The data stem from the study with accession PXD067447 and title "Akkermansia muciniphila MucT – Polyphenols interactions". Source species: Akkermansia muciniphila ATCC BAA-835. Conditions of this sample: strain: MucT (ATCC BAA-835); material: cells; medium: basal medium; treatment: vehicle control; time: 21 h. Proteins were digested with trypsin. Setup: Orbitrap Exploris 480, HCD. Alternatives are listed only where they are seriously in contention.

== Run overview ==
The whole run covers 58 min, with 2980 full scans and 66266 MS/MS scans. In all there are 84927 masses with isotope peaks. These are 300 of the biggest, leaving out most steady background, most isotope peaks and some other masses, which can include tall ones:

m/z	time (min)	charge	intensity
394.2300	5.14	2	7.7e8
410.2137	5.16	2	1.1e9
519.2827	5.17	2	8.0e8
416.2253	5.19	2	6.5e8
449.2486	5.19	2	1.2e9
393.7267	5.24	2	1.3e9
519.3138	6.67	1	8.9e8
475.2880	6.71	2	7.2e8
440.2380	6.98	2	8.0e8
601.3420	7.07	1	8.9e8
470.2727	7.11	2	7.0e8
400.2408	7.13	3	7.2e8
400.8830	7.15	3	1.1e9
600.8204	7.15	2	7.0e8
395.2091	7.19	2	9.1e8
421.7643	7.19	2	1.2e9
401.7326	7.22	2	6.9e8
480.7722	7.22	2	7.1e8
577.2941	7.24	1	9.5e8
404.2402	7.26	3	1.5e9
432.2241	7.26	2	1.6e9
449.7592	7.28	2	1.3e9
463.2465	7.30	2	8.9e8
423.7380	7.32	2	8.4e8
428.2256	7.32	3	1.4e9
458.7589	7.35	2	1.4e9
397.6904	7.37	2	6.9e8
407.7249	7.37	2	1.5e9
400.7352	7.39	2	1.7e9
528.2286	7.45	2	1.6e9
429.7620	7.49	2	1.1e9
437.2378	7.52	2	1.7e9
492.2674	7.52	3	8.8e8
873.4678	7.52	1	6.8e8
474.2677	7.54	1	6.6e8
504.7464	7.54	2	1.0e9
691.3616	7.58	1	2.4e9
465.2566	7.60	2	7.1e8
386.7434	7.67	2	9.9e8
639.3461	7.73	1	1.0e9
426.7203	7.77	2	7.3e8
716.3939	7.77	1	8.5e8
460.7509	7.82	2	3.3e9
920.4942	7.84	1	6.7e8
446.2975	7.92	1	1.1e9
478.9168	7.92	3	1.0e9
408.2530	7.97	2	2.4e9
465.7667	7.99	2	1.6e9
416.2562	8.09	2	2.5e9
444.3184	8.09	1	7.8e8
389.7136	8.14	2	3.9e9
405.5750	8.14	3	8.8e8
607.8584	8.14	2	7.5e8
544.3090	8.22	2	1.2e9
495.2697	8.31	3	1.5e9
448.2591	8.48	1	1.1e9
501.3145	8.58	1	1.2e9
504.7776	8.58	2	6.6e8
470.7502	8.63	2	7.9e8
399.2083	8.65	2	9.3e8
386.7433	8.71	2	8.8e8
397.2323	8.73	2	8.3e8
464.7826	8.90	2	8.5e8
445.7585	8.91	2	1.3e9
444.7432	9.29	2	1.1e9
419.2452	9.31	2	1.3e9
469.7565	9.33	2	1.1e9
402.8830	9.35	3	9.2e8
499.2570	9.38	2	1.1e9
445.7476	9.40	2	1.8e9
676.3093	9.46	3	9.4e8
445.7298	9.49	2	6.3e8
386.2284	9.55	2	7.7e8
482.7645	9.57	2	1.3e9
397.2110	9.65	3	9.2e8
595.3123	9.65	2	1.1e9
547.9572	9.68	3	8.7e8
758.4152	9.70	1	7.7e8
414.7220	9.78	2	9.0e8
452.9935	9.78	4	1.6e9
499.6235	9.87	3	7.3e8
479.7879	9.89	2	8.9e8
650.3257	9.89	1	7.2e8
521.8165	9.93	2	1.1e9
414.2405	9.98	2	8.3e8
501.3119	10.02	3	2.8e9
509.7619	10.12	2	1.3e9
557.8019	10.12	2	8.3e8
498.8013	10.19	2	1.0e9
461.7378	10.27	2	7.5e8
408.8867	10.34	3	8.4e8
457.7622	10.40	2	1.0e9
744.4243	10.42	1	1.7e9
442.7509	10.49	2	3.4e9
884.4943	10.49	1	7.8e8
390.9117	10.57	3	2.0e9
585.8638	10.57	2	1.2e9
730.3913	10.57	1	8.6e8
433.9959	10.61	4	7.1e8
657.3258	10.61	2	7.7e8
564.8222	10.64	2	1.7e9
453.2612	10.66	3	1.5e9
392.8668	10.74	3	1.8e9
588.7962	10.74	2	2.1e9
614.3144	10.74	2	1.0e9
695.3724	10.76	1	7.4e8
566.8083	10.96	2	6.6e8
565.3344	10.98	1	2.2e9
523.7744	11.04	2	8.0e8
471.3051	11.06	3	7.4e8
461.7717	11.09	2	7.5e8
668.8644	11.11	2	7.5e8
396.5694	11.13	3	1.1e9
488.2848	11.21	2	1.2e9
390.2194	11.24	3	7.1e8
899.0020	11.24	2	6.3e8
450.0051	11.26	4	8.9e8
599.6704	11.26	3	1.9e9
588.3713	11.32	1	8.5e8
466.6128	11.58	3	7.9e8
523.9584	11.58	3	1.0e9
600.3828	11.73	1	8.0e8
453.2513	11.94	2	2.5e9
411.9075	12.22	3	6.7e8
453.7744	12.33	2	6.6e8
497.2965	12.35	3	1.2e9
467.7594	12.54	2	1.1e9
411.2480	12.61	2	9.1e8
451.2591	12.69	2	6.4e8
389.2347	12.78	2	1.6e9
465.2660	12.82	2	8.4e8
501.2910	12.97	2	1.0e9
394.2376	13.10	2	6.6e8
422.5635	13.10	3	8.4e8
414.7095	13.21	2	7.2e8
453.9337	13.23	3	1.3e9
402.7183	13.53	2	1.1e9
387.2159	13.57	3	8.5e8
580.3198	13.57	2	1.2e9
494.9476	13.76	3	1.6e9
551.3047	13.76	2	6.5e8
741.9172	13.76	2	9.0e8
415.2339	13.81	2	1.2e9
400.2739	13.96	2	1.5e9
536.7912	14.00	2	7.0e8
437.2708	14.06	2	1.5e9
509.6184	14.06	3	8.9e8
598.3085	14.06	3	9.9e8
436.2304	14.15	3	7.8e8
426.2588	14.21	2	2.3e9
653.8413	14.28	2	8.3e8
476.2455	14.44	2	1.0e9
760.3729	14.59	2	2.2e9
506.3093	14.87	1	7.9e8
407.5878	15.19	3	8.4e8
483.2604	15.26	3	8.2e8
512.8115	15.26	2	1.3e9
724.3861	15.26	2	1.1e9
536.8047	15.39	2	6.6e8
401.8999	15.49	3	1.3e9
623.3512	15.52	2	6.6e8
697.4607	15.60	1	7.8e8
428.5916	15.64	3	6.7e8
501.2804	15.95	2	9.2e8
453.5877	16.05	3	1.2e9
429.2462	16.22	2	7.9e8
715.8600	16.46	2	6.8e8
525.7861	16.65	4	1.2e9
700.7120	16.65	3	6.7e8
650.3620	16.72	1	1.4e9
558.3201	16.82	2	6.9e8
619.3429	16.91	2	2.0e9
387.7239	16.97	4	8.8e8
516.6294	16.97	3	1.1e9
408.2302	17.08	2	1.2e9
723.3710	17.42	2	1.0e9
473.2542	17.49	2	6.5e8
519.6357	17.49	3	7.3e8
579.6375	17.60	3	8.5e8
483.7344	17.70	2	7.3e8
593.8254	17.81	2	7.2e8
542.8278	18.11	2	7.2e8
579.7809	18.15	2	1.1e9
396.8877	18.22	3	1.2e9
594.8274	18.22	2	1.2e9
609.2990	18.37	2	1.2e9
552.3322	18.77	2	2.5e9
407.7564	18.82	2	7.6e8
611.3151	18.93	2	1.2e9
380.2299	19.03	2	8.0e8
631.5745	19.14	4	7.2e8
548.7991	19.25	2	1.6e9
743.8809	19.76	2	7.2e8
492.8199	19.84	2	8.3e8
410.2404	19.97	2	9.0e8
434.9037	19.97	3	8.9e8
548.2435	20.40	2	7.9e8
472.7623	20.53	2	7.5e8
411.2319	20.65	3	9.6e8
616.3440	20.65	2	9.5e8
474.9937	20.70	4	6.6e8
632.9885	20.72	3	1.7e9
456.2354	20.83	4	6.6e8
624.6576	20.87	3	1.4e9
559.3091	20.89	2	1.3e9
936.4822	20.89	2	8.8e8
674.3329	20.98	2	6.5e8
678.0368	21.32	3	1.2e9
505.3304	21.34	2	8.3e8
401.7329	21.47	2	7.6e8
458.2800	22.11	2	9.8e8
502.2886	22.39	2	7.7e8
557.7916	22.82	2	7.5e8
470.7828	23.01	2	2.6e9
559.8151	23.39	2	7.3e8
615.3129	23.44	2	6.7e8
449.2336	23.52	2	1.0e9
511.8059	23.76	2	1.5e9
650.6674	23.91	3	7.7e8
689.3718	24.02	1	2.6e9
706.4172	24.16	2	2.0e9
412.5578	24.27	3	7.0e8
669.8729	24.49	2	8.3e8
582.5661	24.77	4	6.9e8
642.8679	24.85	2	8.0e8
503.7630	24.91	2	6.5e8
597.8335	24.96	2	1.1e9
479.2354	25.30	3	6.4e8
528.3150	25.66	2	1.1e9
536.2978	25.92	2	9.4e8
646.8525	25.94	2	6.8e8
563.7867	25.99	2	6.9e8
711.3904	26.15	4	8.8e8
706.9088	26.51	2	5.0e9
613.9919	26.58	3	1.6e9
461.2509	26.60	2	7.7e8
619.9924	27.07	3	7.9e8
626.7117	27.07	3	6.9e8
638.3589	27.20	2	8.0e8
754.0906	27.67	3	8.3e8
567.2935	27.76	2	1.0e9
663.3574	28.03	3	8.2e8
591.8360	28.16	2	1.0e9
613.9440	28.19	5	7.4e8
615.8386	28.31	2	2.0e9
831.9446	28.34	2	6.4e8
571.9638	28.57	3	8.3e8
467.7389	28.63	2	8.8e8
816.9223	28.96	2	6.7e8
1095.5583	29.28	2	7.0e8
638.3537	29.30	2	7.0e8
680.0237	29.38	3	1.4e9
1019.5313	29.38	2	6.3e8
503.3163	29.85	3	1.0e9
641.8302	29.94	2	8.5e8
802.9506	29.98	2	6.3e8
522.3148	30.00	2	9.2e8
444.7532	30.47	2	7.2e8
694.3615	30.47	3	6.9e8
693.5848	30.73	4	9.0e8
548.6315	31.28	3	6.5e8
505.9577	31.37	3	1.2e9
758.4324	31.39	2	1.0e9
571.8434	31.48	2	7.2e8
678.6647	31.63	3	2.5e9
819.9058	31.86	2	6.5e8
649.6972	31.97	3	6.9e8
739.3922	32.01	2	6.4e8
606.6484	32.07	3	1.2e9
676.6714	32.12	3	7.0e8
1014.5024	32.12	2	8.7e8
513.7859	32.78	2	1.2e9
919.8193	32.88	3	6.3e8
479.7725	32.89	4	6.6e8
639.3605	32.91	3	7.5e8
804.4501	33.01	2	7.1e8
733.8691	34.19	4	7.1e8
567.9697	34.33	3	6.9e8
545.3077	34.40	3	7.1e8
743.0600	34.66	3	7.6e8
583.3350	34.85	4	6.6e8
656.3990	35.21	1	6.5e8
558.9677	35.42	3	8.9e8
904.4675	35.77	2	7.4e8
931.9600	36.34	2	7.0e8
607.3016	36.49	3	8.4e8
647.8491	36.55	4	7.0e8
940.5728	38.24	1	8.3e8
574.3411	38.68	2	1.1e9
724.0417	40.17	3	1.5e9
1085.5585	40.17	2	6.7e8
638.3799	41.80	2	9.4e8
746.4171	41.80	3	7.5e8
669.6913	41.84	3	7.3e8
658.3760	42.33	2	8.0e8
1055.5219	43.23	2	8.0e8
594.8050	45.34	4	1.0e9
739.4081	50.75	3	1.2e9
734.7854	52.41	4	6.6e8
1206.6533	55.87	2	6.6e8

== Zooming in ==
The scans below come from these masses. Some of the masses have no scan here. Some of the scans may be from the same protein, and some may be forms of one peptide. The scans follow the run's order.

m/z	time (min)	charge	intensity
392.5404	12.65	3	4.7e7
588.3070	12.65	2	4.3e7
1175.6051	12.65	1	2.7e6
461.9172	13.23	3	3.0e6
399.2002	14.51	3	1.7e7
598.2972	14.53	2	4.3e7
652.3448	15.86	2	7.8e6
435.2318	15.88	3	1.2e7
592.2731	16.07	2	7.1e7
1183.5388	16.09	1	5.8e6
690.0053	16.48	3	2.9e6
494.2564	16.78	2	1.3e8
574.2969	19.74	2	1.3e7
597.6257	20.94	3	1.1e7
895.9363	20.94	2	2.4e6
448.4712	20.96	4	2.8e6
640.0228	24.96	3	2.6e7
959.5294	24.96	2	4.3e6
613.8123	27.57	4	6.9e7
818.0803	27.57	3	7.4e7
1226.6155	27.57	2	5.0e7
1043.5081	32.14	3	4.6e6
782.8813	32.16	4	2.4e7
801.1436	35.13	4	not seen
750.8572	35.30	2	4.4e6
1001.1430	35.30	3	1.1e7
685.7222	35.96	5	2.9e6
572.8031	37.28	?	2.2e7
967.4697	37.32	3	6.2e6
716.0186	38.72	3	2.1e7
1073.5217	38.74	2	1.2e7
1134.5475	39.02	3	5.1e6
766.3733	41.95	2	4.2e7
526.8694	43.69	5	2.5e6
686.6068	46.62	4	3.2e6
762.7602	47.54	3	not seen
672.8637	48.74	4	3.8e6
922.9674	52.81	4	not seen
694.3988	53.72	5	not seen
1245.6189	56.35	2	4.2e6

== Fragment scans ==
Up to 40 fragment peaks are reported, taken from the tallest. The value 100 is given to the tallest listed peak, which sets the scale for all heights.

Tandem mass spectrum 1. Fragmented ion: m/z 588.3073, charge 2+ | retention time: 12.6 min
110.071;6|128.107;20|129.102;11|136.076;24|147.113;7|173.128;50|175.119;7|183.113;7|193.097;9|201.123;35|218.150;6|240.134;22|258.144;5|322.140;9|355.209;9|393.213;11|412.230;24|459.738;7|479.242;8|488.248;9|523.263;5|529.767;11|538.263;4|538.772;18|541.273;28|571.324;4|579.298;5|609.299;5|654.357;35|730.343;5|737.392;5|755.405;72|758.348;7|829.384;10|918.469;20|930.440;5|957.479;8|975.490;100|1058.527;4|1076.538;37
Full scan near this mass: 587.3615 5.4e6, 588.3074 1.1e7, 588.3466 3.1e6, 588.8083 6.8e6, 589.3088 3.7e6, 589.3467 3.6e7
Candidates, best first: {"VTGYTLEGHAK": "99%"}
Protein: L-fucose isomerase (fucI, B2UN39)
Assignments: y9 = 975.490, y7 = 755.405, a2 = 173.128, y10 = 1076.538, b2 = 201.123, y6 = 654.357, y5 = 541.273, Imm-Y = 136.076, y4 = 412.230, b3-H2O = 240.134, y8 = 918.469, y10 2+ = 538.772, y1-H2O = 129.102, y10-H2O 2+ = 529.767, int. TGY = 322.140, y9 2+ = 488.248, y3 = 355.209, y9-H2O = 957.479, y9-H2O 2+ = 479.242, y1 = 147.113, b2-H2O = 183.113, y8 2+ = 459.738, y2 = 218.150, Imm-H = 110.071, precursor-H2O 2+ = 579.298, b3 = 258.144, y7-H2O = 737.392, y5-H2O = 523.263, y10-H2O = 1058.527

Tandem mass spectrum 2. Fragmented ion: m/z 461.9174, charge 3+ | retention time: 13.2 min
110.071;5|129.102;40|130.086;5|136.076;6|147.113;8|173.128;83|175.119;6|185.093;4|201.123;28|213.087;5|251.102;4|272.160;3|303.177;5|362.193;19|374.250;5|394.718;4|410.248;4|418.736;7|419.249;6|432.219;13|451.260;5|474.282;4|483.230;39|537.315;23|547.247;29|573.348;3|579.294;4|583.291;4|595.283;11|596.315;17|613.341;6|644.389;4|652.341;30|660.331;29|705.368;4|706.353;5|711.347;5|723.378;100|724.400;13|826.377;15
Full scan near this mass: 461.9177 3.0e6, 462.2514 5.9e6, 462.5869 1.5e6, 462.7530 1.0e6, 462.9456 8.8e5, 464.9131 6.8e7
Candidates, best first: {"NRPDLKLDEAGR": "99%"}
Protein: L-fucose isomerase (fucI, B2UN39)
Assignments: b4 = 483.230, y6 = 660.331, y5 = 547.247, b5 = 596.315, y4 = 432.219, b7 2+ = 419.249, y1 = 175.119, y3 = 303.177, y8 2+ = 451.260, b5-NH3 = 579.294, b7-H2O 2+ = 410.248, y7 2+ = 394.718

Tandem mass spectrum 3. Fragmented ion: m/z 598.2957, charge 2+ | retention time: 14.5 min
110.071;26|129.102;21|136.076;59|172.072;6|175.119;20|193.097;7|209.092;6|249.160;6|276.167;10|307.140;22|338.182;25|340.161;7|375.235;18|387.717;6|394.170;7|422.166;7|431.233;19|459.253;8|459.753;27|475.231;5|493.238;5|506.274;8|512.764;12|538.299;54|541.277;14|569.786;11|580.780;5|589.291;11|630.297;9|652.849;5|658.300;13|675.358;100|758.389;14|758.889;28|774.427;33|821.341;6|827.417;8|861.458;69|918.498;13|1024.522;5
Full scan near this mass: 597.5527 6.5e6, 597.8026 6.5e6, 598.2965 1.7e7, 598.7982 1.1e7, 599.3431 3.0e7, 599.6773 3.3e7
Candidates, best first: {"GGGYSVHYVTR": "99%"}
Protein: L-fucose isomerase (fucI, B2UN39)
Assignments: y5 = 675.358, y7 = 861.458, Imm-Y = 136.076, y4 = 538.299, y6 = 774.427, Imm-H = 110.071, y5 2+ = 338.182, y1 = 175.119, y7 2+ = 431.233, y3 = 375.235, y9 2+ = 541.277, b7 = 658.300, y8 2+ = 512.764, y10 2+ = 569.786, precursor-H2O 2+ = 589.291, y2 = 276.167, a7 = 630.297, a5 = 394.170, b5 = 422.166, y6 2+ = 387.717, b3 = 172.072, y8 = 1024.522

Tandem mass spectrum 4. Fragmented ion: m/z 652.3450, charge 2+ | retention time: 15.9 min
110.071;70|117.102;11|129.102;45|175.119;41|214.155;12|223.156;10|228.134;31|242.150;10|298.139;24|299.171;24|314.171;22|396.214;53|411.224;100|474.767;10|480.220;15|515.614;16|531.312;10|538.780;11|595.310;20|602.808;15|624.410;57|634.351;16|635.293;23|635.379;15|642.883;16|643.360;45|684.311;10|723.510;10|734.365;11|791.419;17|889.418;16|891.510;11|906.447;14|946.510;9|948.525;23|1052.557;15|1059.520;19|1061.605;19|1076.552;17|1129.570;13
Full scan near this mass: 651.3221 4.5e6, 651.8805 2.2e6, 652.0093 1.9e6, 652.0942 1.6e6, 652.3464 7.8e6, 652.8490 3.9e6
Candidates, best first: {"VQAVDMTEVRR": "99%"}
Protein: L-fucose isomerase (fucI, B2UN39)
Assignments: y6 2+ = 396.214, y1 = 175.119, b2 = 228.134, b3 = 299.171, y9-NH3 = 1059.520, y6 = 791.419, y9 = 1076.552, y7-NH3 = 889.418, y10 2+ = 602.808, y7 = 906.447, b10 = 1129.570, y9 2+ = 538.780

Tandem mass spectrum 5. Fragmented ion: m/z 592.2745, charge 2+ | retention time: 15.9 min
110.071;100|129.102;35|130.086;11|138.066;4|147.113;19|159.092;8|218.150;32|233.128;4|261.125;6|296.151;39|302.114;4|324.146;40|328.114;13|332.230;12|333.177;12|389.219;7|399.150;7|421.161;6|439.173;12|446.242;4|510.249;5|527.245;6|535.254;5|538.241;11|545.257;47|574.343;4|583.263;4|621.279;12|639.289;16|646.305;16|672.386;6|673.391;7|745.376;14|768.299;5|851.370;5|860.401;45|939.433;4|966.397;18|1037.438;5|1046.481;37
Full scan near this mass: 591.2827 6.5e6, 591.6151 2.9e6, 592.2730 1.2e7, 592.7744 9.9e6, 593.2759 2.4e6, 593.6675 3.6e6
Candidates, best first: {"HWDVTPDDAK": "99%"}
Protein: L-fucose isomerase (fucI, B2UN39)
Assignments: Imm-H = 110.071, y5 = 545.257, y8 = 860.401, b2 = 324.146, a2 = 296.151, y9 = 1046.481, y1-H2O = 129.102, y2 = 218.150, y1 = 147.113, b8 = 966.397, y6 = 646.305, b5 = 639.289, y7 = 745.376, int. PDD = 328.114, b5-H2O = 621.279, y3 = 333.177, b3 = 439.173, b4 = 538.241, y1-NH3 = 130.086, Imm-W = 159.092, int. PDDA = 399.150, b3-H2O = 421.161, y5-H2O = 527.245, b9 = 1037.438, b7 = 851.370, a4 = 510.249, precursor-H2O 2+ = 583.263, int. WD = 302.114

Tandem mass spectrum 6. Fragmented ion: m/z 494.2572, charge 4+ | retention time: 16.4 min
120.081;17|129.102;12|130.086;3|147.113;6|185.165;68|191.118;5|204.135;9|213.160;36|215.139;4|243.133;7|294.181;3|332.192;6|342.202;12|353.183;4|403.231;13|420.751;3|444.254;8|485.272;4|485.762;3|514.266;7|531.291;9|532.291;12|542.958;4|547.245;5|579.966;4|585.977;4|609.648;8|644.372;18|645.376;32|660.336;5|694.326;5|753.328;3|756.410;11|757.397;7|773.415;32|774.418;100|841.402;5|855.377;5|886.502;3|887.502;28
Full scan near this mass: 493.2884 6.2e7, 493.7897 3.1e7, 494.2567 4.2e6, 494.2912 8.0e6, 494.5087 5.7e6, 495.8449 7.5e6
Candidates, best first: {"FAEDKNRPDLKLDEAGR": "90%"}
Protein: L-fucose isomerase (fucI, B2UN39)
Assignments: Imm-F = 120.081, y13 2+ = 756.410, y16 3+ = 609.648, y5 = 547.245, y6 = 660.336, a2 = 191.118, y15 3+ = 585.977, y14 3+ = 542.958
Probably mixed in: VLELQAQGK, 2+, precursor 493.29. Ions: y1 = 147.113, y2 = 204.135, b2 = 213.160, y3 = 332.192, b3 = 342.202, y4 = 403.231, y5 = 531.291, y6 = 644.372, y7 = 773.415, y8 = 886.502

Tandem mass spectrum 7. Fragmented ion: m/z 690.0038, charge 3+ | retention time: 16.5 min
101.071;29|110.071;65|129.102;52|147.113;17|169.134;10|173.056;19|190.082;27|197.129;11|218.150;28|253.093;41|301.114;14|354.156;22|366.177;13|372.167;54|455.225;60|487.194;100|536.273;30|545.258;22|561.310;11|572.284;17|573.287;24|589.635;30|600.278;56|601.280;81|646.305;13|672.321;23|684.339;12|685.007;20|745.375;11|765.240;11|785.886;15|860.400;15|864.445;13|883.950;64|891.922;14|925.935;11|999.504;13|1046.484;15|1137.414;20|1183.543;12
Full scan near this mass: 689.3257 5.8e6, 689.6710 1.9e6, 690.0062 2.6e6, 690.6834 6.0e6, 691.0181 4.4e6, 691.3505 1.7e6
Candidates, best first: {"DGQPVMKKHWDVTPDDAK isolated at M+1": "90%"}
Protein: L-fucose isomerase (fucI, B2UN39)
Assignments: Imm-H = 110.071, y15 2+ = 883.950, y1-H2O = 129.102, y15 3+ = 589.635, Imm-Q = 101.071, y2 = 218.150, y5 = 545.258, b2 = 173.056, y1 = 147.113, y8 = 860.400, y9 = 1046.484, y13 2+ = 785.886, b3 = 301.114, y6 = 646.305, y10 = 1183.543, y7 = 745.375

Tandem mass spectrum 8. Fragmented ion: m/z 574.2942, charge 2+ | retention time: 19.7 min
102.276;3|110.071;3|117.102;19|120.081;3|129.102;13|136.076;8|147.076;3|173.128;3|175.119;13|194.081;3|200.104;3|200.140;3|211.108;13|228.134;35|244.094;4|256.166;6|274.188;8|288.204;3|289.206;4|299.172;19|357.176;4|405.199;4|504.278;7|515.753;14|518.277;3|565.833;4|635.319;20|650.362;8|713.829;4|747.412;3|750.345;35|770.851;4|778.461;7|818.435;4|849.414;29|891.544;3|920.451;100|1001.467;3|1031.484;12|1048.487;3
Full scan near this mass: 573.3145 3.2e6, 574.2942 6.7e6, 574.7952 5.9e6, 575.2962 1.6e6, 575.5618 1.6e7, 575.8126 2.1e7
Compared with scan 4, the neutral mass is about 156.10 Da lighter. Shared peaks include that scan's b2, b3 and y1. Shifted by that mass: that scan's y6 to 635.319 (y5 here), y7 to 750.345 (y6 here), y9 to 920.451 (y8 here).
Candidates, best first: {"VQAVDMTEVR": "99%"}
Protein: L-fucose isomerase (fucI, B2UN39)
Assignments: y8 = 920.451, y6 = 750.345, b2 = 228.134, y7 = 849.414, y5 = 635.319, b3 = 299.172, y9-H2O 2+ = 515.753, y1 = 175.119, b2-NH3 = 211.108, y9-NH3 = 1031.484, y2 = 274.188, y4 = 504.278, a2 = 200.140, int. QA = 200.104

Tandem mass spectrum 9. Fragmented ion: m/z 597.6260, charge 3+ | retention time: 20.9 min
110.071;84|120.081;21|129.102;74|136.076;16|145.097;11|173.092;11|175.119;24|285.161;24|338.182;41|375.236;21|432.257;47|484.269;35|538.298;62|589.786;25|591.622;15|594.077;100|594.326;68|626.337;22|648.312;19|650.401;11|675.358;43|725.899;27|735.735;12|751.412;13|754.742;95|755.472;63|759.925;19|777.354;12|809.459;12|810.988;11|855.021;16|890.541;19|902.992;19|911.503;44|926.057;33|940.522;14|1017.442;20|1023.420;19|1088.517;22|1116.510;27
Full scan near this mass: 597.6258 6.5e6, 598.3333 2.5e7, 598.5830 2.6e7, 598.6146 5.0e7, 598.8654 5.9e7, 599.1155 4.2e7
Relative to scan 3, the neutral mass is about 595.28 Da heavier. Recurring here: scan 3's y1, y3, y4, y5 and y5 2+. Shifted by that mass: scan 3's b5 to 1017.442 (b9 here).
Candidates, best first: {"EYFRGGGYSVHYVTR": "90%"}
Protein: L-fucose isomerase (fucI, B2UN39)
Assignments: Imm-H = 110.071, y4 = 538.298, y5 = 675.358, y5 2+ = 338.182, b10 = 1116.510, y11-NH3 2+ = 589.786, y1 = 175.119, a10 = 1088.517, y3 = 375.236, Imm-F = 120.081, b9 = 1017.442, Imm-Y = 136.076, precursor-H2O 3+ = 591.622

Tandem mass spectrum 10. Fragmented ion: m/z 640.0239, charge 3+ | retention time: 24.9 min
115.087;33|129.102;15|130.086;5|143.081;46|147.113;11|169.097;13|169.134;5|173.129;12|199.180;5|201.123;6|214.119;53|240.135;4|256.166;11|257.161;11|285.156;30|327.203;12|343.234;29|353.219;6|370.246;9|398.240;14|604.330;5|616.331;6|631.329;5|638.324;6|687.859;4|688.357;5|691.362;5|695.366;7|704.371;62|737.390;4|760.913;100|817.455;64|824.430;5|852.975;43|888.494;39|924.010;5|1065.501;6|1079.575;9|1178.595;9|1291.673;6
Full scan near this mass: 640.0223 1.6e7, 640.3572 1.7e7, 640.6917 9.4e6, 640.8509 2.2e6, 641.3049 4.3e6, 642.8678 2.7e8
Candidates, best first: {"AAAALIEANIRHASGEPVK": "99%"}
Protein: L-fucose isomerase (fucI, B2UN39)
Assignments: y14 2+ = 760.913, y15 2+ = 817.455, y13 2+ = 704.371, b3 = 214.119, b2 = 143.081, y16 2+ = 852.975, y17 2+ = 888.494, a2 = 115.087, b4 = 285.156, y3 = 343.234, y1-H2O = 129.102, b5 = 398.240, int. AAAL = 327.203, a4 = 257.161, y1 = 147.113, int. AAL = 256.166, a5 = 370.246, y13-H2O 2+ = 695.366, y6 = 616.331, y8 = 824.430, y1-NH3 = 130.086, y11 2+ = 604.330, y18 2+ = 924.010

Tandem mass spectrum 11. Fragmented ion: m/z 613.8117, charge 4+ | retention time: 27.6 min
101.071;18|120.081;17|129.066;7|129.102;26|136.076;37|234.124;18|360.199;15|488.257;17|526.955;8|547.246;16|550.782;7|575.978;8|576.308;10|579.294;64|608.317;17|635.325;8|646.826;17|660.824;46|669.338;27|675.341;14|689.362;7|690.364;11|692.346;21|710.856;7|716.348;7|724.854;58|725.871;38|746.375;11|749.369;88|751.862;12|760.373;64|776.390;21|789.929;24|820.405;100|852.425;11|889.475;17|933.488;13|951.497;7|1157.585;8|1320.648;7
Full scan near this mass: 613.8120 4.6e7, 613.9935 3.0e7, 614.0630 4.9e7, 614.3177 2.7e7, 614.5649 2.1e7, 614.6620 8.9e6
Candidates, best first: {"KIDREEESLGYQAIAGGFQGQR": "99%"}
Protein: L-fucose isomerase (fucI, B2UN39)
Assignments: y8 = 820.405, y7 = 749.369, b13 2+ = 760.373, b10 2+ = 579.294, b12 2+ = 724.854, b11 2+ = 660.824, Imm-Y = 136.076, y6 = 692.346, Imm-Q = 101.071, y4 = 488.257, Imm-F = 120.081, y3 = 360.199, y9 = 933.488, b13-NH3 2+ = 751.862, y5 = 635.325, b10 = 1157.585, b9 2+ = 550.782, b12-NH3 2+ = 716.348, int. AG = 129.066, b11 = 1320.648
Probably mixed in: NFKAEVYVLTKEEGGR, 3+, precursor 613.99. Ions: y5 = 547.246, y6 = 675.341, b6 = 689.362, y7 = 776.390, b7 = 852.425, y8 = 889.475, b8 = 951.497

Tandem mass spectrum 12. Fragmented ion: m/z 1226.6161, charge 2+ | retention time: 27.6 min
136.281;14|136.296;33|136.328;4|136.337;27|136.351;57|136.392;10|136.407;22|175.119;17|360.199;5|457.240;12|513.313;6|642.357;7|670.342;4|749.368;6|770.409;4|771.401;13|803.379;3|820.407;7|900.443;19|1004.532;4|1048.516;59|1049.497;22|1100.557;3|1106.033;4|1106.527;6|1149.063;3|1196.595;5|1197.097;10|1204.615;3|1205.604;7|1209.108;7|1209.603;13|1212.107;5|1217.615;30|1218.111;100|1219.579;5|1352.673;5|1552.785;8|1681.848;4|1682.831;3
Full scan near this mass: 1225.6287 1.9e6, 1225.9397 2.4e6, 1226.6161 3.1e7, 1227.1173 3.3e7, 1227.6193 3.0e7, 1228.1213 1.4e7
Same neutral mass as scan 11, in a different charge state and at about the same time. The peaks in common include scan 11's y3, y7 and y8.
Candidates, best first: {"KIDREEESLGYQAIAGGFQGQR": "99%"}
Protein: L-fucose isomerase (fucI, B2UN39)
Assignments: precursor-NH3 2+ = 1218.111, y19 2+ = 1048.516, precursor-H2O 2+ = 1217.615, b7 = 900.443, y1 = 175.119, b6 = 771.401, y15 = 1552.785, y8 = 820.407, b5 = 642.357, y20 2+ isotope = 1106.527, y7 = 749.368, b4 = 513.313, y13 = 1352.673, y3 = 360.199, y20 2+ = 1106.033, y10 = 1004.532, y16 = 1681.848, b9 = 1100.557, y8-NH3 = 803.379

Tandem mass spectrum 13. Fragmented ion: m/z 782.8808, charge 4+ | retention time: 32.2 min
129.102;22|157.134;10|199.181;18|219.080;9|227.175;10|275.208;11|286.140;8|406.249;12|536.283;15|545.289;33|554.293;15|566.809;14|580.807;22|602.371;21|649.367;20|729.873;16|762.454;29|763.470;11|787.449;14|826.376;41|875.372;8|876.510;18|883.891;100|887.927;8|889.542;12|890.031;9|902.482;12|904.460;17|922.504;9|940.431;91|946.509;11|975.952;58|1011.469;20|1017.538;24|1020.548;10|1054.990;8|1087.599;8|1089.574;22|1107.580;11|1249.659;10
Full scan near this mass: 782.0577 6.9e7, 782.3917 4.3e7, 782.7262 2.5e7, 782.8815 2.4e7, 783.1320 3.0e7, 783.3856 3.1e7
Candidates, best first: {"DGIIHLINSGSAALDGCM[+15.9949]ACT[-18.0106]GKDGQPVMKK": "80%"}
Protein: L-fucose isomerase (fucI, B2UN39), if the peptide is right
Assignments: y17 2+ = 883.891, y18 2+ = 940.431, y19 2+ = 975.952, y16 2+ = 826.376, b11-H2O 2+ = 545.289, b7 = 762.454, y1-H2O = 129.102, b12-H2O 2+ = 580.807, b11-H2O = 1089.574, y5 = 602.371, b6 = 649.367, y20 2+ = 1011.469, int. II-CO = 199.181, b5 = 536.283, b11 2+ = 554.293, y7 = 787.449, y3 = 406.249, y8 = 902.482, b9-NH3 = 946.509, b11 = 1107.580, y2 = 275.208, b13 = 1249.659, b10 = 1020.548, int. II = 227.175, int. M[+15.9949]A = 219.080, y10 = 1087.599, y21 2+ = 1054.990, y17-NH3 2+ = 875.372, b3 = 286.140

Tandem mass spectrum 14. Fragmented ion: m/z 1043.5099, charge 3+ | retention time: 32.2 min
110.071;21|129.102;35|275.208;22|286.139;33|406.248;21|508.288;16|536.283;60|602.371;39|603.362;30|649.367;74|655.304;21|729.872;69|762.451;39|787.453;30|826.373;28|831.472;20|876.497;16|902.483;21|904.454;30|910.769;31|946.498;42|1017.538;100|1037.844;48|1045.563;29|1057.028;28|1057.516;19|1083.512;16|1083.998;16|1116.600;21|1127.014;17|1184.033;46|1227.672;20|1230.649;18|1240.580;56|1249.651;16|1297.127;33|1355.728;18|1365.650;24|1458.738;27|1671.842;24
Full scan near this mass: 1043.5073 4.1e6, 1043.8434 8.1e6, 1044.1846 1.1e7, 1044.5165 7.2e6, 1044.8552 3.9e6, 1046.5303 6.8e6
Candidates, best first: {"DGIIHLINSGSAALDGCM[+15.9949]ACT[-18.0106]GKDGQPVMKK": "35%"}
Protein: L-fucose isomerase (fucI, B2UN39), if the peptide is right
Assignments: b6 = 649.367, b5 = 536.283, y25 2+ = 1240.580, precursor-NH3 3+ = 1037.844, y24 2+ = 1184.033, b9-NH3 = 946.498, b7 = 762.451, y5 = 602.371, y1-H2O = 129.102, y26 2+ = 1297.127, b3 = 286.139, y7 = 787.453, y16 2+ = 826.373, y27 2+ = 1365.650, y2 = 275.208, Imm-H = 110.071, y3 = 406.248, y8 = 902.483, y23 2+ = 1127.014, b13 = 1249.651, b8 = 876.497, a5 = 508.288, y22 2+ = 1083.512

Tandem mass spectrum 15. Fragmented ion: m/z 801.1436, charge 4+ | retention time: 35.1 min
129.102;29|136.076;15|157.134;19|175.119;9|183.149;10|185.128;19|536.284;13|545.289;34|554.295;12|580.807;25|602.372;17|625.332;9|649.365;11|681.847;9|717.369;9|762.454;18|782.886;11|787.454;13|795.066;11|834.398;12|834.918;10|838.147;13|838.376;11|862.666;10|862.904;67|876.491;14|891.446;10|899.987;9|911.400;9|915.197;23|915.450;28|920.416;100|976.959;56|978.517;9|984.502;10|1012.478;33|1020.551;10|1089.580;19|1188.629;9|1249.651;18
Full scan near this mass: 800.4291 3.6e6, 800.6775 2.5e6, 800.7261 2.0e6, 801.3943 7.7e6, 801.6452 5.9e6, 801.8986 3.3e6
Candidates, best first: {"DGIIHLINSGSAALDGCMAC[+71.0371]TGKDGQPVMKK": "85%"}
Protein: L-fucose isomerase (fucI, B2UN39)
Assignments: y17 2+ = 920.416, y16 2+ = 862.904, y18 2+ = 976.959, b11-H2O 2+ = 545.289, y19 2+ = 1012.478, y1-H2O = 129.102, b12-H2O 2+ = 580.807, int. AL-CO = 157.134, int. AL = 185.128, b11-H2O = 1089.580, b13 = 1249.651, b7 = 762.454, y5 = 602.372, b8 = 876.491, b5 = 536.284, y7 = 787.454, y15 2+ = 834.398, b11 2+ = 554.295, y14 2+ = 782.886, b6 = 649.365, b10 = 1020.551, b13 2+ = 625.332, y13 2+ = 717.369, y17-H2O 2+ = 911.400, y11 = 1188.629, y12 2+ = 681.847

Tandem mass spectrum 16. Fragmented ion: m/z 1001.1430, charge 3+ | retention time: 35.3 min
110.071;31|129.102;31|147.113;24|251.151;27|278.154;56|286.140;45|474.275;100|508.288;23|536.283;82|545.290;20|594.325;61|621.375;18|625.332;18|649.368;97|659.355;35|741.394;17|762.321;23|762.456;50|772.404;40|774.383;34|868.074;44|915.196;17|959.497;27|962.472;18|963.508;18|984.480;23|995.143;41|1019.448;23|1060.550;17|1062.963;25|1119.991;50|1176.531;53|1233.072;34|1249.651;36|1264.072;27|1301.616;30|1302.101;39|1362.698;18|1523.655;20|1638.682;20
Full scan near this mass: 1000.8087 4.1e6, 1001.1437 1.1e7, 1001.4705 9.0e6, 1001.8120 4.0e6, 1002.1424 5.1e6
Candidates, best first: no peptide assigned

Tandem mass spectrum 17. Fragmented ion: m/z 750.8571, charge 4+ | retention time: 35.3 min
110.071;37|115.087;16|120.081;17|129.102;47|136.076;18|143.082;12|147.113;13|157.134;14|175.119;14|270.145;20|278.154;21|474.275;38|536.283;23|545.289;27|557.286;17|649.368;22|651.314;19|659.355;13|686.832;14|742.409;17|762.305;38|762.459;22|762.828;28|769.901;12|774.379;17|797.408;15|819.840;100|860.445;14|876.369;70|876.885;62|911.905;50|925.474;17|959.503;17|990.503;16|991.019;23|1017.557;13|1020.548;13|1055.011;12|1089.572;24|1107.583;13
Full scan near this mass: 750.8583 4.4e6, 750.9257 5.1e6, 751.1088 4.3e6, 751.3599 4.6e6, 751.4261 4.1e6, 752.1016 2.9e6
Candidates, best first: {"DGIIHLINSGSAALDGCM[+15.9949]ACT[-18.0106]GKDGQPVMK": "25%", "DGIIHLINSGSAALD[-18.0106]GCM[+15.9949]ACTGKDGQPVMK": "10%"}
These differ only in where the modification sits.
Protein: L-fucose isomerase (fucI, B2UN39), if the peptide is right
Assignments under the best match: y16 2+ = 819.840, y18 2+ = 911.905, y1-H2O = 129.102, y4 = 474.275, Imm-H = 110.071, b11-H2O 2+ = 545.289, b11-H2O = 1089.572, b5 = 536.283, b6 = 649.368, b7 = 762.459, y2 = 278.154, y7 = 774.379, y9 = 959.503, int. AA-CO = 115.087, b10 = 1020.548, y1 = 147.113, y6 = 659.355, b11 = 1107.583, int. AA = 143.082

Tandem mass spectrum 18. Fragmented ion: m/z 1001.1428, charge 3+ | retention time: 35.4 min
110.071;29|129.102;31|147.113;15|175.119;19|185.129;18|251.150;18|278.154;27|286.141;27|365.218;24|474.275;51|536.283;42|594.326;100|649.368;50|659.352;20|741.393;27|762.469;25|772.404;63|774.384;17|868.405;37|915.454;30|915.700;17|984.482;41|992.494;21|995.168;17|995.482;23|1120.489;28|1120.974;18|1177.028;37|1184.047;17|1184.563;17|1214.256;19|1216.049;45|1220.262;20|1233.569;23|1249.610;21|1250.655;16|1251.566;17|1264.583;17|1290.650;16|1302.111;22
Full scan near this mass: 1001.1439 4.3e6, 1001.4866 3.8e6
Candidates, best first: {"DGIIHLIN[-17.0265]SGSAALDGCM[+15.9949]ACTGKDGQPVMK": "30%"}
Protein: L-fucose isomerase (fucI, B2UN39), if the peptide is right
Assignments: y4 = 474.275, b6 = 649.368, b5 = 536.283, y24 2+ = 1177.028, y1-H2O = 129.102, Imm-H = 110.071, y23 2+ = 1120.489, b3 = 286.141, y2 = 278.154, y25 2+ = 1233.569, y26 2+ = 1302.111, y6 = 659.352, y7 = 774.384, b26 2+ = 1264.583, y1 = 147.113

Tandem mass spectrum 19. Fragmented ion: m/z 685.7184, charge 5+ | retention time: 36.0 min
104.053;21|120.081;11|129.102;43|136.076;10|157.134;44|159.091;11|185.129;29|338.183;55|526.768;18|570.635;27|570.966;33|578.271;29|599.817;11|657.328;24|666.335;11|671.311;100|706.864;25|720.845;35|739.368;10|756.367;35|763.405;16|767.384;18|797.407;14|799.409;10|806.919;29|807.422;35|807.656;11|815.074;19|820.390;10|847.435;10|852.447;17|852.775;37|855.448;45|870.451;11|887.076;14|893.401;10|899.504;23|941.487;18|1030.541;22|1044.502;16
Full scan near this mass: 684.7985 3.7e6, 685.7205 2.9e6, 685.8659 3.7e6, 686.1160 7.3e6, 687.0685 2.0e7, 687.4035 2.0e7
Candidates, best first: {"KHWDVTPDDAKTMMEQAVWCPANREYFR": "90%"}
Protein: L-fucose isomerase (fucI, B2UN39)
Assignments: y10 2+ = 671.311, y12 2+ = 756.367, y11 2+ = 720.845, y9 2+ = 578.271, Imm-M = 104.053, b6 = 767.384, y8 2+ = 526.768, Imm-F = 120.081, Imm-W = 159.091, b5 = 666.335, Imm-Y = 136.076, y13 2+ = 820.390, b15 2+ = 893.401
Probably mixed in: ALLNLKMDMPSLVDEKAAAFKDYR, 4+, precursor 685.61. Ions: b2 = 185.129, y2 = 338.183, y6 = 799.409, y7 = 870.451, b8 = 899.504, y8 = 941.487, b9 = 1030.541

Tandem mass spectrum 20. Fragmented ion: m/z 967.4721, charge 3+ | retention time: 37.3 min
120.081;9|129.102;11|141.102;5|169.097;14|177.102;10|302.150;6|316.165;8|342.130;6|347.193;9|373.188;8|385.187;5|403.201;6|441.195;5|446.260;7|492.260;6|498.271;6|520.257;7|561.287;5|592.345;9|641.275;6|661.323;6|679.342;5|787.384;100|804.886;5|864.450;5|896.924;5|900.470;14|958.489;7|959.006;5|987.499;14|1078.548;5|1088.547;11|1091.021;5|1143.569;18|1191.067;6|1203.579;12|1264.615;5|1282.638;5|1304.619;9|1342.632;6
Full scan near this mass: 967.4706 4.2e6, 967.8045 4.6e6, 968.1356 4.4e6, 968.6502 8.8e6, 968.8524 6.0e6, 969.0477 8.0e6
Candidates, best first: {"GFPAFSIYGKDVQDATDTSIPEDVAEK": "99%"}
Protein: L-fucose isomerase (fucI, B2UN39)
Assignments: y7 = 787.384, y8 = 900.470, int. PA = 169.097, y9 = 987.499, y11 = 1203.579, y1-H2O = 129.102, y10 = 1088.547, a2 = 177.102, y12 = 1304.619, y3 = 347.193, Imm-F = 120.081, int. FPA = 316.165, b4 = 373.188, b5 = 520.257, y4 = 446.260, b3 = 302.150, int. PAFS = 403.201, a5 = 492.260, y22 2+ = 1191.067, int. PEDVAE = 641.275, int. PED = 342.130, int. PA-CO = 141.102, int. PAFSIY = 679.342, b12 = 1282.638, y5 = 561.287, y7-H2O 2+ = 385.187, y23 2+ = 1264.615, y20 2+ = 1091.021, int. PEDV = 441.195

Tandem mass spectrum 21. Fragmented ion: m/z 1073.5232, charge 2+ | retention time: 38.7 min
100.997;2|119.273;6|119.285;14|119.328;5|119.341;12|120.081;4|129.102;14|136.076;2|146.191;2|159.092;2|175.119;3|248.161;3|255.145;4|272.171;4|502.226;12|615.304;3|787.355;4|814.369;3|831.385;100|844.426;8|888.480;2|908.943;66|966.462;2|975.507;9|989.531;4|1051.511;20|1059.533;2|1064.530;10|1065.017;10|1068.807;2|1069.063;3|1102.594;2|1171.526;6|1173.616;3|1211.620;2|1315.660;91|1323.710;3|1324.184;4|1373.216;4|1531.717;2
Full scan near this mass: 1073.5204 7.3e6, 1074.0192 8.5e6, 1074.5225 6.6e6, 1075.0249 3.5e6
Candidates, best first: {"TLDERTDPGWPTTWFAPR": "90%"}
Protein: L-fucose isomerase (fucI, B2UN39)
Assignments: b7 = 831.385, y11 = 1315.660, y15 2+ = 908.943, int. DERT = 502.226, precursor-NH3 2+ = 1065.017, precursor-H2O 2+ = 1064.530, y8 = 975.507, y14 2+ = 844.426, b10 = 1171.526, Imm-F = 120.081, y2-NH3 = 255.145, y2 = 272.171, b5 = 615.304, y1 = 175.119, b7-NH3 = 814.369, y16 2+ = 966.462, y13 = 1531.717, Imm-W = 159.092

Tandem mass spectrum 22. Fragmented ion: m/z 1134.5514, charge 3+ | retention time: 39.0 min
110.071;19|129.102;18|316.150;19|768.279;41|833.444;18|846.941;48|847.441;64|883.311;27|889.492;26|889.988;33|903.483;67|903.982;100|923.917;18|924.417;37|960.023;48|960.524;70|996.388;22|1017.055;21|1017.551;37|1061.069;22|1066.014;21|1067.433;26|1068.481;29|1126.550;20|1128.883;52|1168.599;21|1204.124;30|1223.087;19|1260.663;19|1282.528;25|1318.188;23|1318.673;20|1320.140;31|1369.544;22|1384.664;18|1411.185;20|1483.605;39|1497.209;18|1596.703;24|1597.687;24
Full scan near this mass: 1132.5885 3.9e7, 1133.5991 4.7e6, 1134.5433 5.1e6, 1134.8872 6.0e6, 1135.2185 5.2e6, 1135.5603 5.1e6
Candidates, best first: {"VTGYTLEGHAKDGIIHLINSGSAALDGCM[+15.9949]ACT[-18.0106]GK": "35%"}
Protein: L-fucose isomerase (fucI, B2UN39), if the peptide is right
Assignments: b17 2+ isotope = 903.982, b18 2+ isotope = 960.524, b17 2+ = 903.483, b16 2+ isotope = 847.441, precursor-NH3 3+ = 1128.883, b16 2+ = 846.941, b18 2+ = 960.023, y8 = 768.279, y16 = 1483.605, b19 2+ isotope = 1017.551, y19 2+ isotope = 924.417, y9 = 883.311, y11 = 1067.433, y14 = 1282.528, y17 = 1596.703, y15 = 1369.544, y10 = 996.388, b19 2+ = 1017.055, Imm-H = 110.071, y1-H2O = 129.102, y19 2+ = 923.917

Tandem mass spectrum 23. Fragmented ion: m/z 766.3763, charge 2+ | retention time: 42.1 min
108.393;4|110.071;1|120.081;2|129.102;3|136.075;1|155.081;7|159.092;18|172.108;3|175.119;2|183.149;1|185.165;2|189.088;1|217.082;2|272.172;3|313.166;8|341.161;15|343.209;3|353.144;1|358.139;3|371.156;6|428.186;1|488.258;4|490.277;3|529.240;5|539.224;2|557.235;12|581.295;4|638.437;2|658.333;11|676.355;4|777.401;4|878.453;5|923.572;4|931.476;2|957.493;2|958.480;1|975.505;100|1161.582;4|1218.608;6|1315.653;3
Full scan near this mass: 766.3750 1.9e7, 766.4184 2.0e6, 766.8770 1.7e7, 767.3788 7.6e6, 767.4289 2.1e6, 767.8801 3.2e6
Against scan 21, the neutral mass is about 614.29 Da lighter. Shared peaks include scan 21's y1, y2, y8 and y11. Moved by the same mass: that scan's b10 to 557.235 (b5 here).
Candidates, best first: {"TDPGWPTTWFAPR": "90%"}
Protein: L-fucose isomerase (fucI, B2UN39)
Assignments: y8 = 975.505, Imm-W = 159.092, int. PGW = 341.161, b5 = 557.235, y11 2+ = 658.333, int. PG = 155.081, b4 = 371.156, y10 = 1218.608, a5 = 529.240, y7 = 878.453, y9 2+ = 581.295, y8 2+ = 488.258, y5 = 676.355, y9 = 1161.582, y6 = 777.401, y11 = 1315.653, y2 = 272.172, y3 = 343.209, y4 = 490.277, b5-H2O = 539.224, b2 = 217.082, y8-H2O = 957.493, Imm-F = 120.081, y1 = 175.119, y8-NH3 = 958.480, b4-H2O = 353.144, a2 = 189.088

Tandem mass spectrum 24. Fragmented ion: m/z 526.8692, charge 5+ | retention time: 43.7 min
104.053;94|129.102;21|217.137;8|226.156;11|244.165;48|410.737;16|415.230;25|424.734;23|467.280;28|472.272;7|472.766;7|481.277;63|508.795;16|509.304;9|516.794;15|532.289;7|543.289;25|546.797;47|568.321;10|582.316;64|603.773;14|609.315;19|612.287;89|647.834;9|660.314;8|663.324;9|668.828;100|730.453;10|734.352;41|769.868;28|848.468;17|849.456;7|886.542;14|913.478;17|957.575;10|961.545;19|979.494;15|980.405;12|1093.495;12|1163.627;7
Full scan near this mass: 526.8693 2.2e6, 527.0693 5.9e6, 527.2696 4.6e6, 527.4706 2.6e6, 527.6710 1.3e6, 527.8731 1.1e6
Candidates, best first: {"KTFRESVLMAMIFRDMMQGNPK": "90%"}
Protein: L-fucose isomerase (fucI, B2UN39)
Assignments: y11 2+ = 668.828, Imm-M = 104.053, y10 2+ = 612.287, b10 2+ = 582.316, b8 2+ = 481.277, y2 = 244.165, b9 2+ = 546.797, y12 2+ = 734.352, y13 2+ = 769.868, y4 = 415.230, y5 = 543.289, b7 2+ = 424.734, y1-H2O = 129.102, b15 3+ = 609.315, b8 = 961.545, b7 = 848.468, b15 2+ = 913.478, y10-NH3 2+ = 603.773, y2-H2O = 226.156, b11 2+ = 647.834, y11-NH3 2+ = 660.314, b8-H2O 2+ = 472.272, b10 = 1163.627, b8-NH3 2+ = 472.766, int. IFRD = 532.289

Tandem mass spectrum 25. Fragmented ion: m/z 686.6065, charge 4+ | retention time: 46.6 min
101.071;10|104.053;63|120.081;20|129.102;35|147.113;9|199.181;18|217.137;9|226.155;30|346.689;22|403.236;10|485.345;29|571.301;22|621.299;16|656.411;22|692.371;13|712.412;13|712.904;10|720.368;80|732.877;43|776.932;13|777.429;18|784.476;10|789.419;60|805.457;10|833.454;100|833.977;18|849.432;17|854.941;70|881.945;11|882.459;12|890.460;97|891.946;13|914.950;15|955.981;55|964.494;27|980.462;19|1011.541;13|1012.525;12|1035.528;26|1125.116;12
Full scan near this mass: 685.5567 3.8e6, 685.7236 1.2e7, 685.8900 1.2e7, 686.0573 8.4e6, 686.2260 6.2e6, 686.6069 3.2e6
Candidates, best first: {"TFRESVLMAMIFRDMMQGNPKLK": "99%"}
Protein: L-fucose isomerase (fucI, B2UN39)
Assignments: b7 = 833.454, y15 2+ = 890.460, b6 = 720.368, y14 2+ = 854.941, Imm-M = 104.053, y13 2+ = 789.419, y16 2+ = 955.981, y12 2+ = 732.877, y1-H2O = 129.102, int. PK = 226.155, y4 = 485.345, b8 = 964.494, b9 = 1035.528, y6 = 656.411, Imm-F = 120.081, b16 2+ = 980.462, b14 2+ = 849.432, b5 = 621.299, b15 2+ = 914.950, a6 = 692.371, y17 2+ = 1012.525, y15-NH3 2+ = 881.945, y7 = 784.476, Imm-Q = 101.071, a7 = 805.457, y1 = 147.113

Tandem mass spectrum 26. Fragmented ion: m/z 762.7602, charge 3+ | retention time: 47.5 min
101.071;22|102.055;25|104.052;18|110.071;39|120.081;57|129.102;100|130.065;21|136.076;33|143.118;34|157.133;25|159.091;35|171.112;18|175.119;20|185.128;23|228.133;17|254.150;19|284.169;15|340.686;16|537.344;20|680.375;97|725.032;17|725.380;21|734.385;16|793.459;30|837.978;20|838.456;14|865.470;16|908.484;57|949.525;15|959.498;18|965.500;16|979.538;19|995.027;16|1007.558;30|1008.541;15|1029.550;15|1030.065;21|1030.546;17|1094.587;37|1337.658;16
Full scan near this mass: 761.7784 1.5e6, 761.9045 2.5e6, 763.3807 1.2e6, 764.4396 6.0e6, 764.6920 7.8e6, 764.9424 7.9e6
Candidates, best first: {"GLGPVLIVAEGWSVDLPAEVHK": "90%"}
Protein: L-fucose isomerase (fucI, B2UN39)
Assignments: y1-H2O = 129.102, y6 = 680.375, y8 = 908.484, Imm-H = 110.071, y10 = 1094.587, Imm-W = 159.091, a2 = 143.118, y7 = 793.459, y9 = 1007.558, Imm-E = 102.055, y19 2+ = 1030.065, b6 = 537.344, int. GPV = 254.150, b2 = 171.112, b3 = 228.133, y6 2+ = 340.686, y2 = 284.169

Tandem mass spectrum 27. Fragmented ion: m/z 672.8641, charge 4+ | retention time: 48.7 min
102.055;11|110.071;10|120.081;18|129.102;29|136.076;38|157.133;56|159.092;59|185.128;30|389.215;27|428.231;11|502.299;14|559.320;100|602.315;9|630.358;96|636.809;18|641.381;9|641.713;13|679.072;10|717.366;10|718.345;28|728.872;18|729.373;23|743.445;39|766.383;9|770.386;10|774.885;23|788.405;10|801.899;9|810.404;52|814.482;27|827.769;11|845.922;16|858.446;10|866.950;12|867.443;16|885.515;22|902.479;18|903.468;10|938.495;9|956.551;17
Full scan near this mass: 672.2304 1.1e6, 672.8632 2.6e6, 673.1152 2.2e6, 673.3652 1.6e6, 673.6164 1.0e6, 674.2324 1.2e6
Candidates, best first: {"AIWGFNGTERPGAVYLAAALAGLNQK": "90%"}
Protein: L-fucose isomerase (fucI, B2UN39)
Assignments: y5 = 559.320, y6 = 630.358, Imm-W = 159.092, a2 = 157.133, b15 2+ = 810.404, y7 = 743.445, Imm-Y = 136.076, b2 = 185.128, y1-H2O = 129.102, y8 = 814.482, y3 = 389.215, b14 2+ isotope = 729.373, y9 = 885.515, b14 2+ = 728.872, Imm-F = 120.081, y10 = 956.551, y4 = 502.299, b16 2+ = 866.950, Imm-E = 102.055, b4 = 428.231, b15-NH3 2+ = 801.899

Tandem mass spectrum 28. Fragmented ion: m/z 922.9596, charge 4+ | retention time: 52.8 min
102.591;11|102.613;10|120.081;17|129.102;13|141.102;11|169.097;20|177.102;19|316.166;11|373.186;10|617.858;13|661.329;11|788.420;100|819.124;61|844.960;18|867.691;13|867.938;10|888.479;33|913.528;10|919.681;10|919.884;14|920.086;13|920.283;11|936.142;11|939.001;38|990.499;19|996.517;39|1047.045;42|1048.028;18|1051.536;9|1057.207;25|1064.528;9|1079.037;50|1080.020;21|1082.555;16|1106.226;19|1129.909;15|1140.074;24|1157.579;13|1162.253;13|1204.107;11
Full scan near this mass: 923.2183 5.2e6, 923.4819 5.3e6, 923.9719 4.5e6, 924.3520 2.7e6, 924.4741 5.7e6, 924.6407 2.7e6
Candidates, best first: {"GFPAFSIYGKDVQDATDTSIPEDVAEKILRFCR": "90%"}
Protein: L-fucose isomerase (fucI, B2UN39)
Assignments: y13 2+ = 788.420, y18 2+ = 1047.045, y17 2+ = 996.517, y16 2+ = 939.001, y15 2+ = 888.479, y28 3+ = 1057.207, y20 2+ = 1140.074, int. PA = 169.097, y26 3+ = 990.499, a2 = 177.102, y29 3+ = 1106.226, y14 2+ = 844.960, Imm-F = 120.081, y19 2+ = 1082.555, y30 3+ = 1129.909, y31 3+ = 1162.253, y10 2+ = 617.858, y25 3+ = 936.142, int. PA-CO = 141.102, int. FPA = 316.166, y21 2+ = 1204.107, b4 = 373.186, b10-NH3 = 1051.536

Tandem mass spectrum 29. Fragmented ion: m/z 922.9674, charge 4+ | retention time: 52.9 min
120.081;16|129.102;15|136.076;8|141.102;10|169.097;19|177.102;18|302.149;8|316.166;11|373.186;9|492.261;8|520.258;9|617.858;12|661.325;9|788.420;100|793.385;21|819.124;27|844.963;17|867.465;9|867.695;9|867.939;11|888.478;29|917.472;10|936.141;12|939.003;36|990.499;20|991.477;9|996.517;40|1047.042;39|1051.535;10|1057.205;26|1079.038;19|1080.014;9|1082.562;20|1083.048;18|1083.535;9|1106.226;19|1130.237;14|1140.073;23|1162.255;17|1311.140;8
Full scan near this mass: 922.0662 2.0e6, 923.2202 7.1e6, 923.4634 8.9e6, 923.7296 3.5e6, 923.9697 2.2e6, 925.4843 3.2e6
Same precursor as scan 28 and at about the same time. Recurring here: that scan's y18 2+, y19 2+, y20 2+, y25 3+, y26 3+, y28 3+, y29 3+ and y31 3+.
Candidates, best first: {"GFPAFSIYGKDVQDATDTSIPEDVAEKILRFCR": "99%"}
Protein: L-fucose isomerase (fucI, B2UN39)
Assignments: y13 2+ = 788.420, y17 2+ = 996.517, y18 2+ = 1047.042, y16 2+ = 939.003, y15 2+ = 888.478, y28 3+ = 1057.205, y20 2+ = 1140.073, y26 3+ = 990.499, y19 2+ = 1082.562, int. PA = 169.097, y29 3+ = 1106.226, a2 = 177.102, y14 2+ = 844.963, y31 3+ = 1162.255, Imm-F = 120.081, y10 2+ = 617.858, y25 3+ = 936.141, int. FPA = 316.166, b10-NH3 = 1051.535, int. PA-CO = 141.102, b5 = 520.258, b4 = 373.186, b3 = 302.149, Imm-Y = 136.076, y23 2+ = 1311.140, a5 = 492.261

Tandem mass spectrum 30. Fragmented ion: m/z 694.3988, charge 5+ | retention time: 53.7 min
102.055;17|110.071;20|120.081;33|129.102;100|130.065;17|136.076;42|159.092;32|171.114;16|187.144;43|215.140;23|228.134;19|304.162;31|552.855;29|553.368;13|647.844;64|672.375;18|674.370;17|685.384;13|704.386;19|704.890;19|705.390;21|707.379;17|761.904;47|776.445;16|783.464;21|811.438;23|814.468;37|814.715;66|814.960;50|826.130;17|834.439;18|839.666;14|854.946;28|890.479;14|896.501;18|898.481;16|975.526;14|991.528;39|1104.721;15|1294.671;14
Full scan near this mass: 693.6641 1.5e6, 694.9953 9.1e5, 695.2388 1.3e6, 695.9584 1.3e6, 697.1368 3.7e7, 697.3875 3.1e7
Candidates, best first: {"LNIVKGLGPVLIVAEGWSVDLPAEVHKTLDER": "90%"}
Protein: L-fucose isomerase (fucI, B2UN39)
Assignments: y11 2+ = 647.844, y13 2+ = 761.904, Imm-W = 159.092, y2 = 304.162, b11 2+ = 552.855, y15 2+ = 854.946, y14 2+ = 811.438, y12 2+ 2nd isotope = 705.390, Imm-H = 110.071, y12 2+ isotope = 704.890, b2 = 228.134, y12 2+ = 704.386, Imm-E = 102.055, y7 = 898.481, b11 = 1104.721, y11 = 1294.671

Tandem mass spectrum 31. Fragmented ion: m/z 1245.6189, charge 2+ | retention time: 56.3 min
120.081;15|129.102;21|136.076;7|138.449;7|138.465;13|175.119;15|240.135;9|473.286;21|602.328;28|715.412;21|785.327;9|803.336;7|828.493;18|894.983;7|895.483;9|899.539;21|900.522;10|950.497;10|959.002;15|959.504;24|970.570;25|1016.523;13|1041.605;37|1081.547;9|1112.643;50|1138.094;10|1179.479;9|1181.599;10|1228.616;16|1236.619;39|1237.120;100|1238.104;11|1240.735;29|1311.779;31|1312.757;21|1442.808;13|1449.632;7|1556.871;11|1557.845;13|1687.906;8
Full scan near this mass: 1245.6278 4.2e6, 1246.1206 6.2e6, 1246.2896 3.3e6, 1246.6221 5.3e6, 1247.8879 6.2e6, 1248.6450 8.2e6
Candidates, best first: {"ESLEDQTMNMAKAAAALIEANIR": "99%"}
Protein: L-fucose isomerase (fucI, B2UN39)
Assignments: precursor-NH3 2+ = 1237.120, y11 = 1112.643, precursor-H2O 2+ = 1236.619, y10 = 1041.605, y13 = 1311.779, y12 = 1240.735, y5 = 602.328, y9 = 970.570, y18 2+ isotope = 959.504, y6 = 715.412, y8 = 899.539, y4 = 473.286, y7 = 828.493, y1 = 175.119, y18 2+ = 959.002, y19 2+ = 1016.523, y14 = 1442.808, y15 = 1556.871, y18-NH3 2+ = 950.497, b10 = 1179.479, b7-H2O = 785.327, y17 2+ isotope = 895.483, y16 = 1687.906, y17 2+ = 894.983, b7 = 803.336, b13 = 1449.632

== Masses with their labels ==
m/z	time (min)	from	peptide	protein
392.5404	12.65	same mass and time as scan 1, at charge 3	VTGYTLEGHAK	fucI
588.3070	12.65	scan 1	VTGYTLEGHAK	fucI
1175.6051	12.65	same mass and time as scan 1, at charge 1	VTGYTLEGHAK	fucI
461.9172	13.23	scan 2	NRPDLKLDEAGR	fucI
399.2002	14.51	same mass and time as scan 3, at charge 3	GGGYSVHYVTR	fucI
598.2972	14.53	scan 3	GGGYSVHYVTR	fucI
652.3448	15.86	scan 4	VQAVDMTEVRR	fucI
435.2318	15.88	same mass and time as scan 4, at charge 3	VQAVDMTEVRR	fucI
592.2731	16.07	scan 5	HWDVTPDDAK	fucI
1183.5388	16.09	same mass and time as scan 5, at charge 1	HWDVTPDDAK	fucI
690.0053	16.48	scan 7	DGQPVMKKHWDVTPDDAK isolated at M+1	fucI
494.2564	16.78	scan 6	FAEDKNRPDLKLDEAGR	fucI
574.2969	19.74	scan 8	VQAVDMTEVR	fucI
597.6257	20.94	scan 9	EYFRGGGYSVHYVTR	fucI
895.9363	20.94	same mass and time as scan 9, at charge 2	EYFRGGGYSVHYVTR	fucI
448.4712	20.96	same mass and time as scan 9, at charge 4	EYFRGGGYSVHYVTR	fucI
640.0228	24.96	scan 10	AAAALIEANIRHASGEPVK	fucI
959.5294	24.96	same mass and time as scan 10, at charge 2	AAAALIEANIRHASGEPVK	fucI
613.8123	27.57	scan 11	KIDREEESLGYQAIAGGFQGQR	fucI
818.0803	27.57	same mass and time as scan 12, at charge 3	KIDREEESLGYQAIAGGFQGQR	fucI
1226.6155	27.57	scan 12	KIDREEESLGYQAIAGGFQGQR	fucI
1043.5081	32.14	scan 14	DGIIHLINSGSAALDGCM[+15.9949]ACT[-18.0106]GKDGQPVMKK (only a guess)	fucI, if the peptide is right
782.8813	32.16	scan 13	DGIIHLINSGSAALDGCM[+15.9949]ACT[-18.0106]GKDGQPVMKK (uncertain)	fucI, if the peptide is right
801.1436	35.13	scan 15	DGIIHLINSGSAALDGCMAC[+71.0371]TGKDGQPVMKK	fucI
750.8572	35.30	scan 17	DGIIHLINSGSAALDGCM[+15.9949]ACT[-18.0106]GKDGQPVMK (only a guess)	fucI, if the peptide is right
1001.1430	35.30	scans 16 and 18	DGIIHLIN[-17.0265]SGSAALDGCM[+15.9949]ACTGKDGQPVMK (only a guess)	fucI, if the peptide is right
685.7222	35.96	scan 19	KHWDVTPDDAKTMMEQAVWCPANREYFR	fucI
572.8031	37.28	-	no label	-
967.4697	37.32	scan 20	GFPAFSIYGKDVQDATDTSIPEDVAEK	fucI
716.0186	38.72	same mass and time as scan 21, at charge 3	TLDERTDPGWPTTWFAPR	fucI
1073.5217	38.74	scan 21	TLDERTDPGWPTTWFAPR	fucI
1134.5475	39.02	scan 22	VTGYTLEGHAKDGIIHLINSGSAALDGCM[+15.9949]ACT[-18.0106]GK (only a guess)	fucI, if the peptide is right
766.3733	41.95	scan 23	TDPGWPTTWFAPR	fucI
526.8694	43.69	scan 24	KTFRESVLMAMIFRDMMQGNPK	fucI
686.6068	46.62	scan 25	TFRESVLMAMIFRDMMQGNPKLK	fucI
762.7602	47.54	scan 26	GLGPVLIVAEGWSVDLPAEVHK	fucI
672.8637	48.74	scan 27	AIWGFNGTERPGAVYLAAALAGLNQK	fucI
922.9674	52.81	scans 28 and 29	GFPAFSIYGKDVQDATDTSIPEDVAEKILRFCR	fucI
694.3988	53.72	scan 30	LNIVKGLGPVLIVAEGWSVDLPAEVHKTLDER	fucI
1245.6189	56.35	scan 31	ESLEDQTMNMAKAAAALIEANIR	fucI

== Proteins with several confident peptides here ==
- Scans 1, 2, 3, 4, 5, 6, 7, 8, 9, 10, 11, 12, 15, 19, 20, 21, 23, 24, 25, 26, 27, 28, 29, 30 and 31: 23 peptides of L-fucose isomerase (fucI, B2UN39). These scans cover residues 23-53, 105-163, 204-214, 239-255, 257-302, 373-452 and 462-506 of its 592 residues. Scans 13, 14, 17, 18 and 22 may belong here too.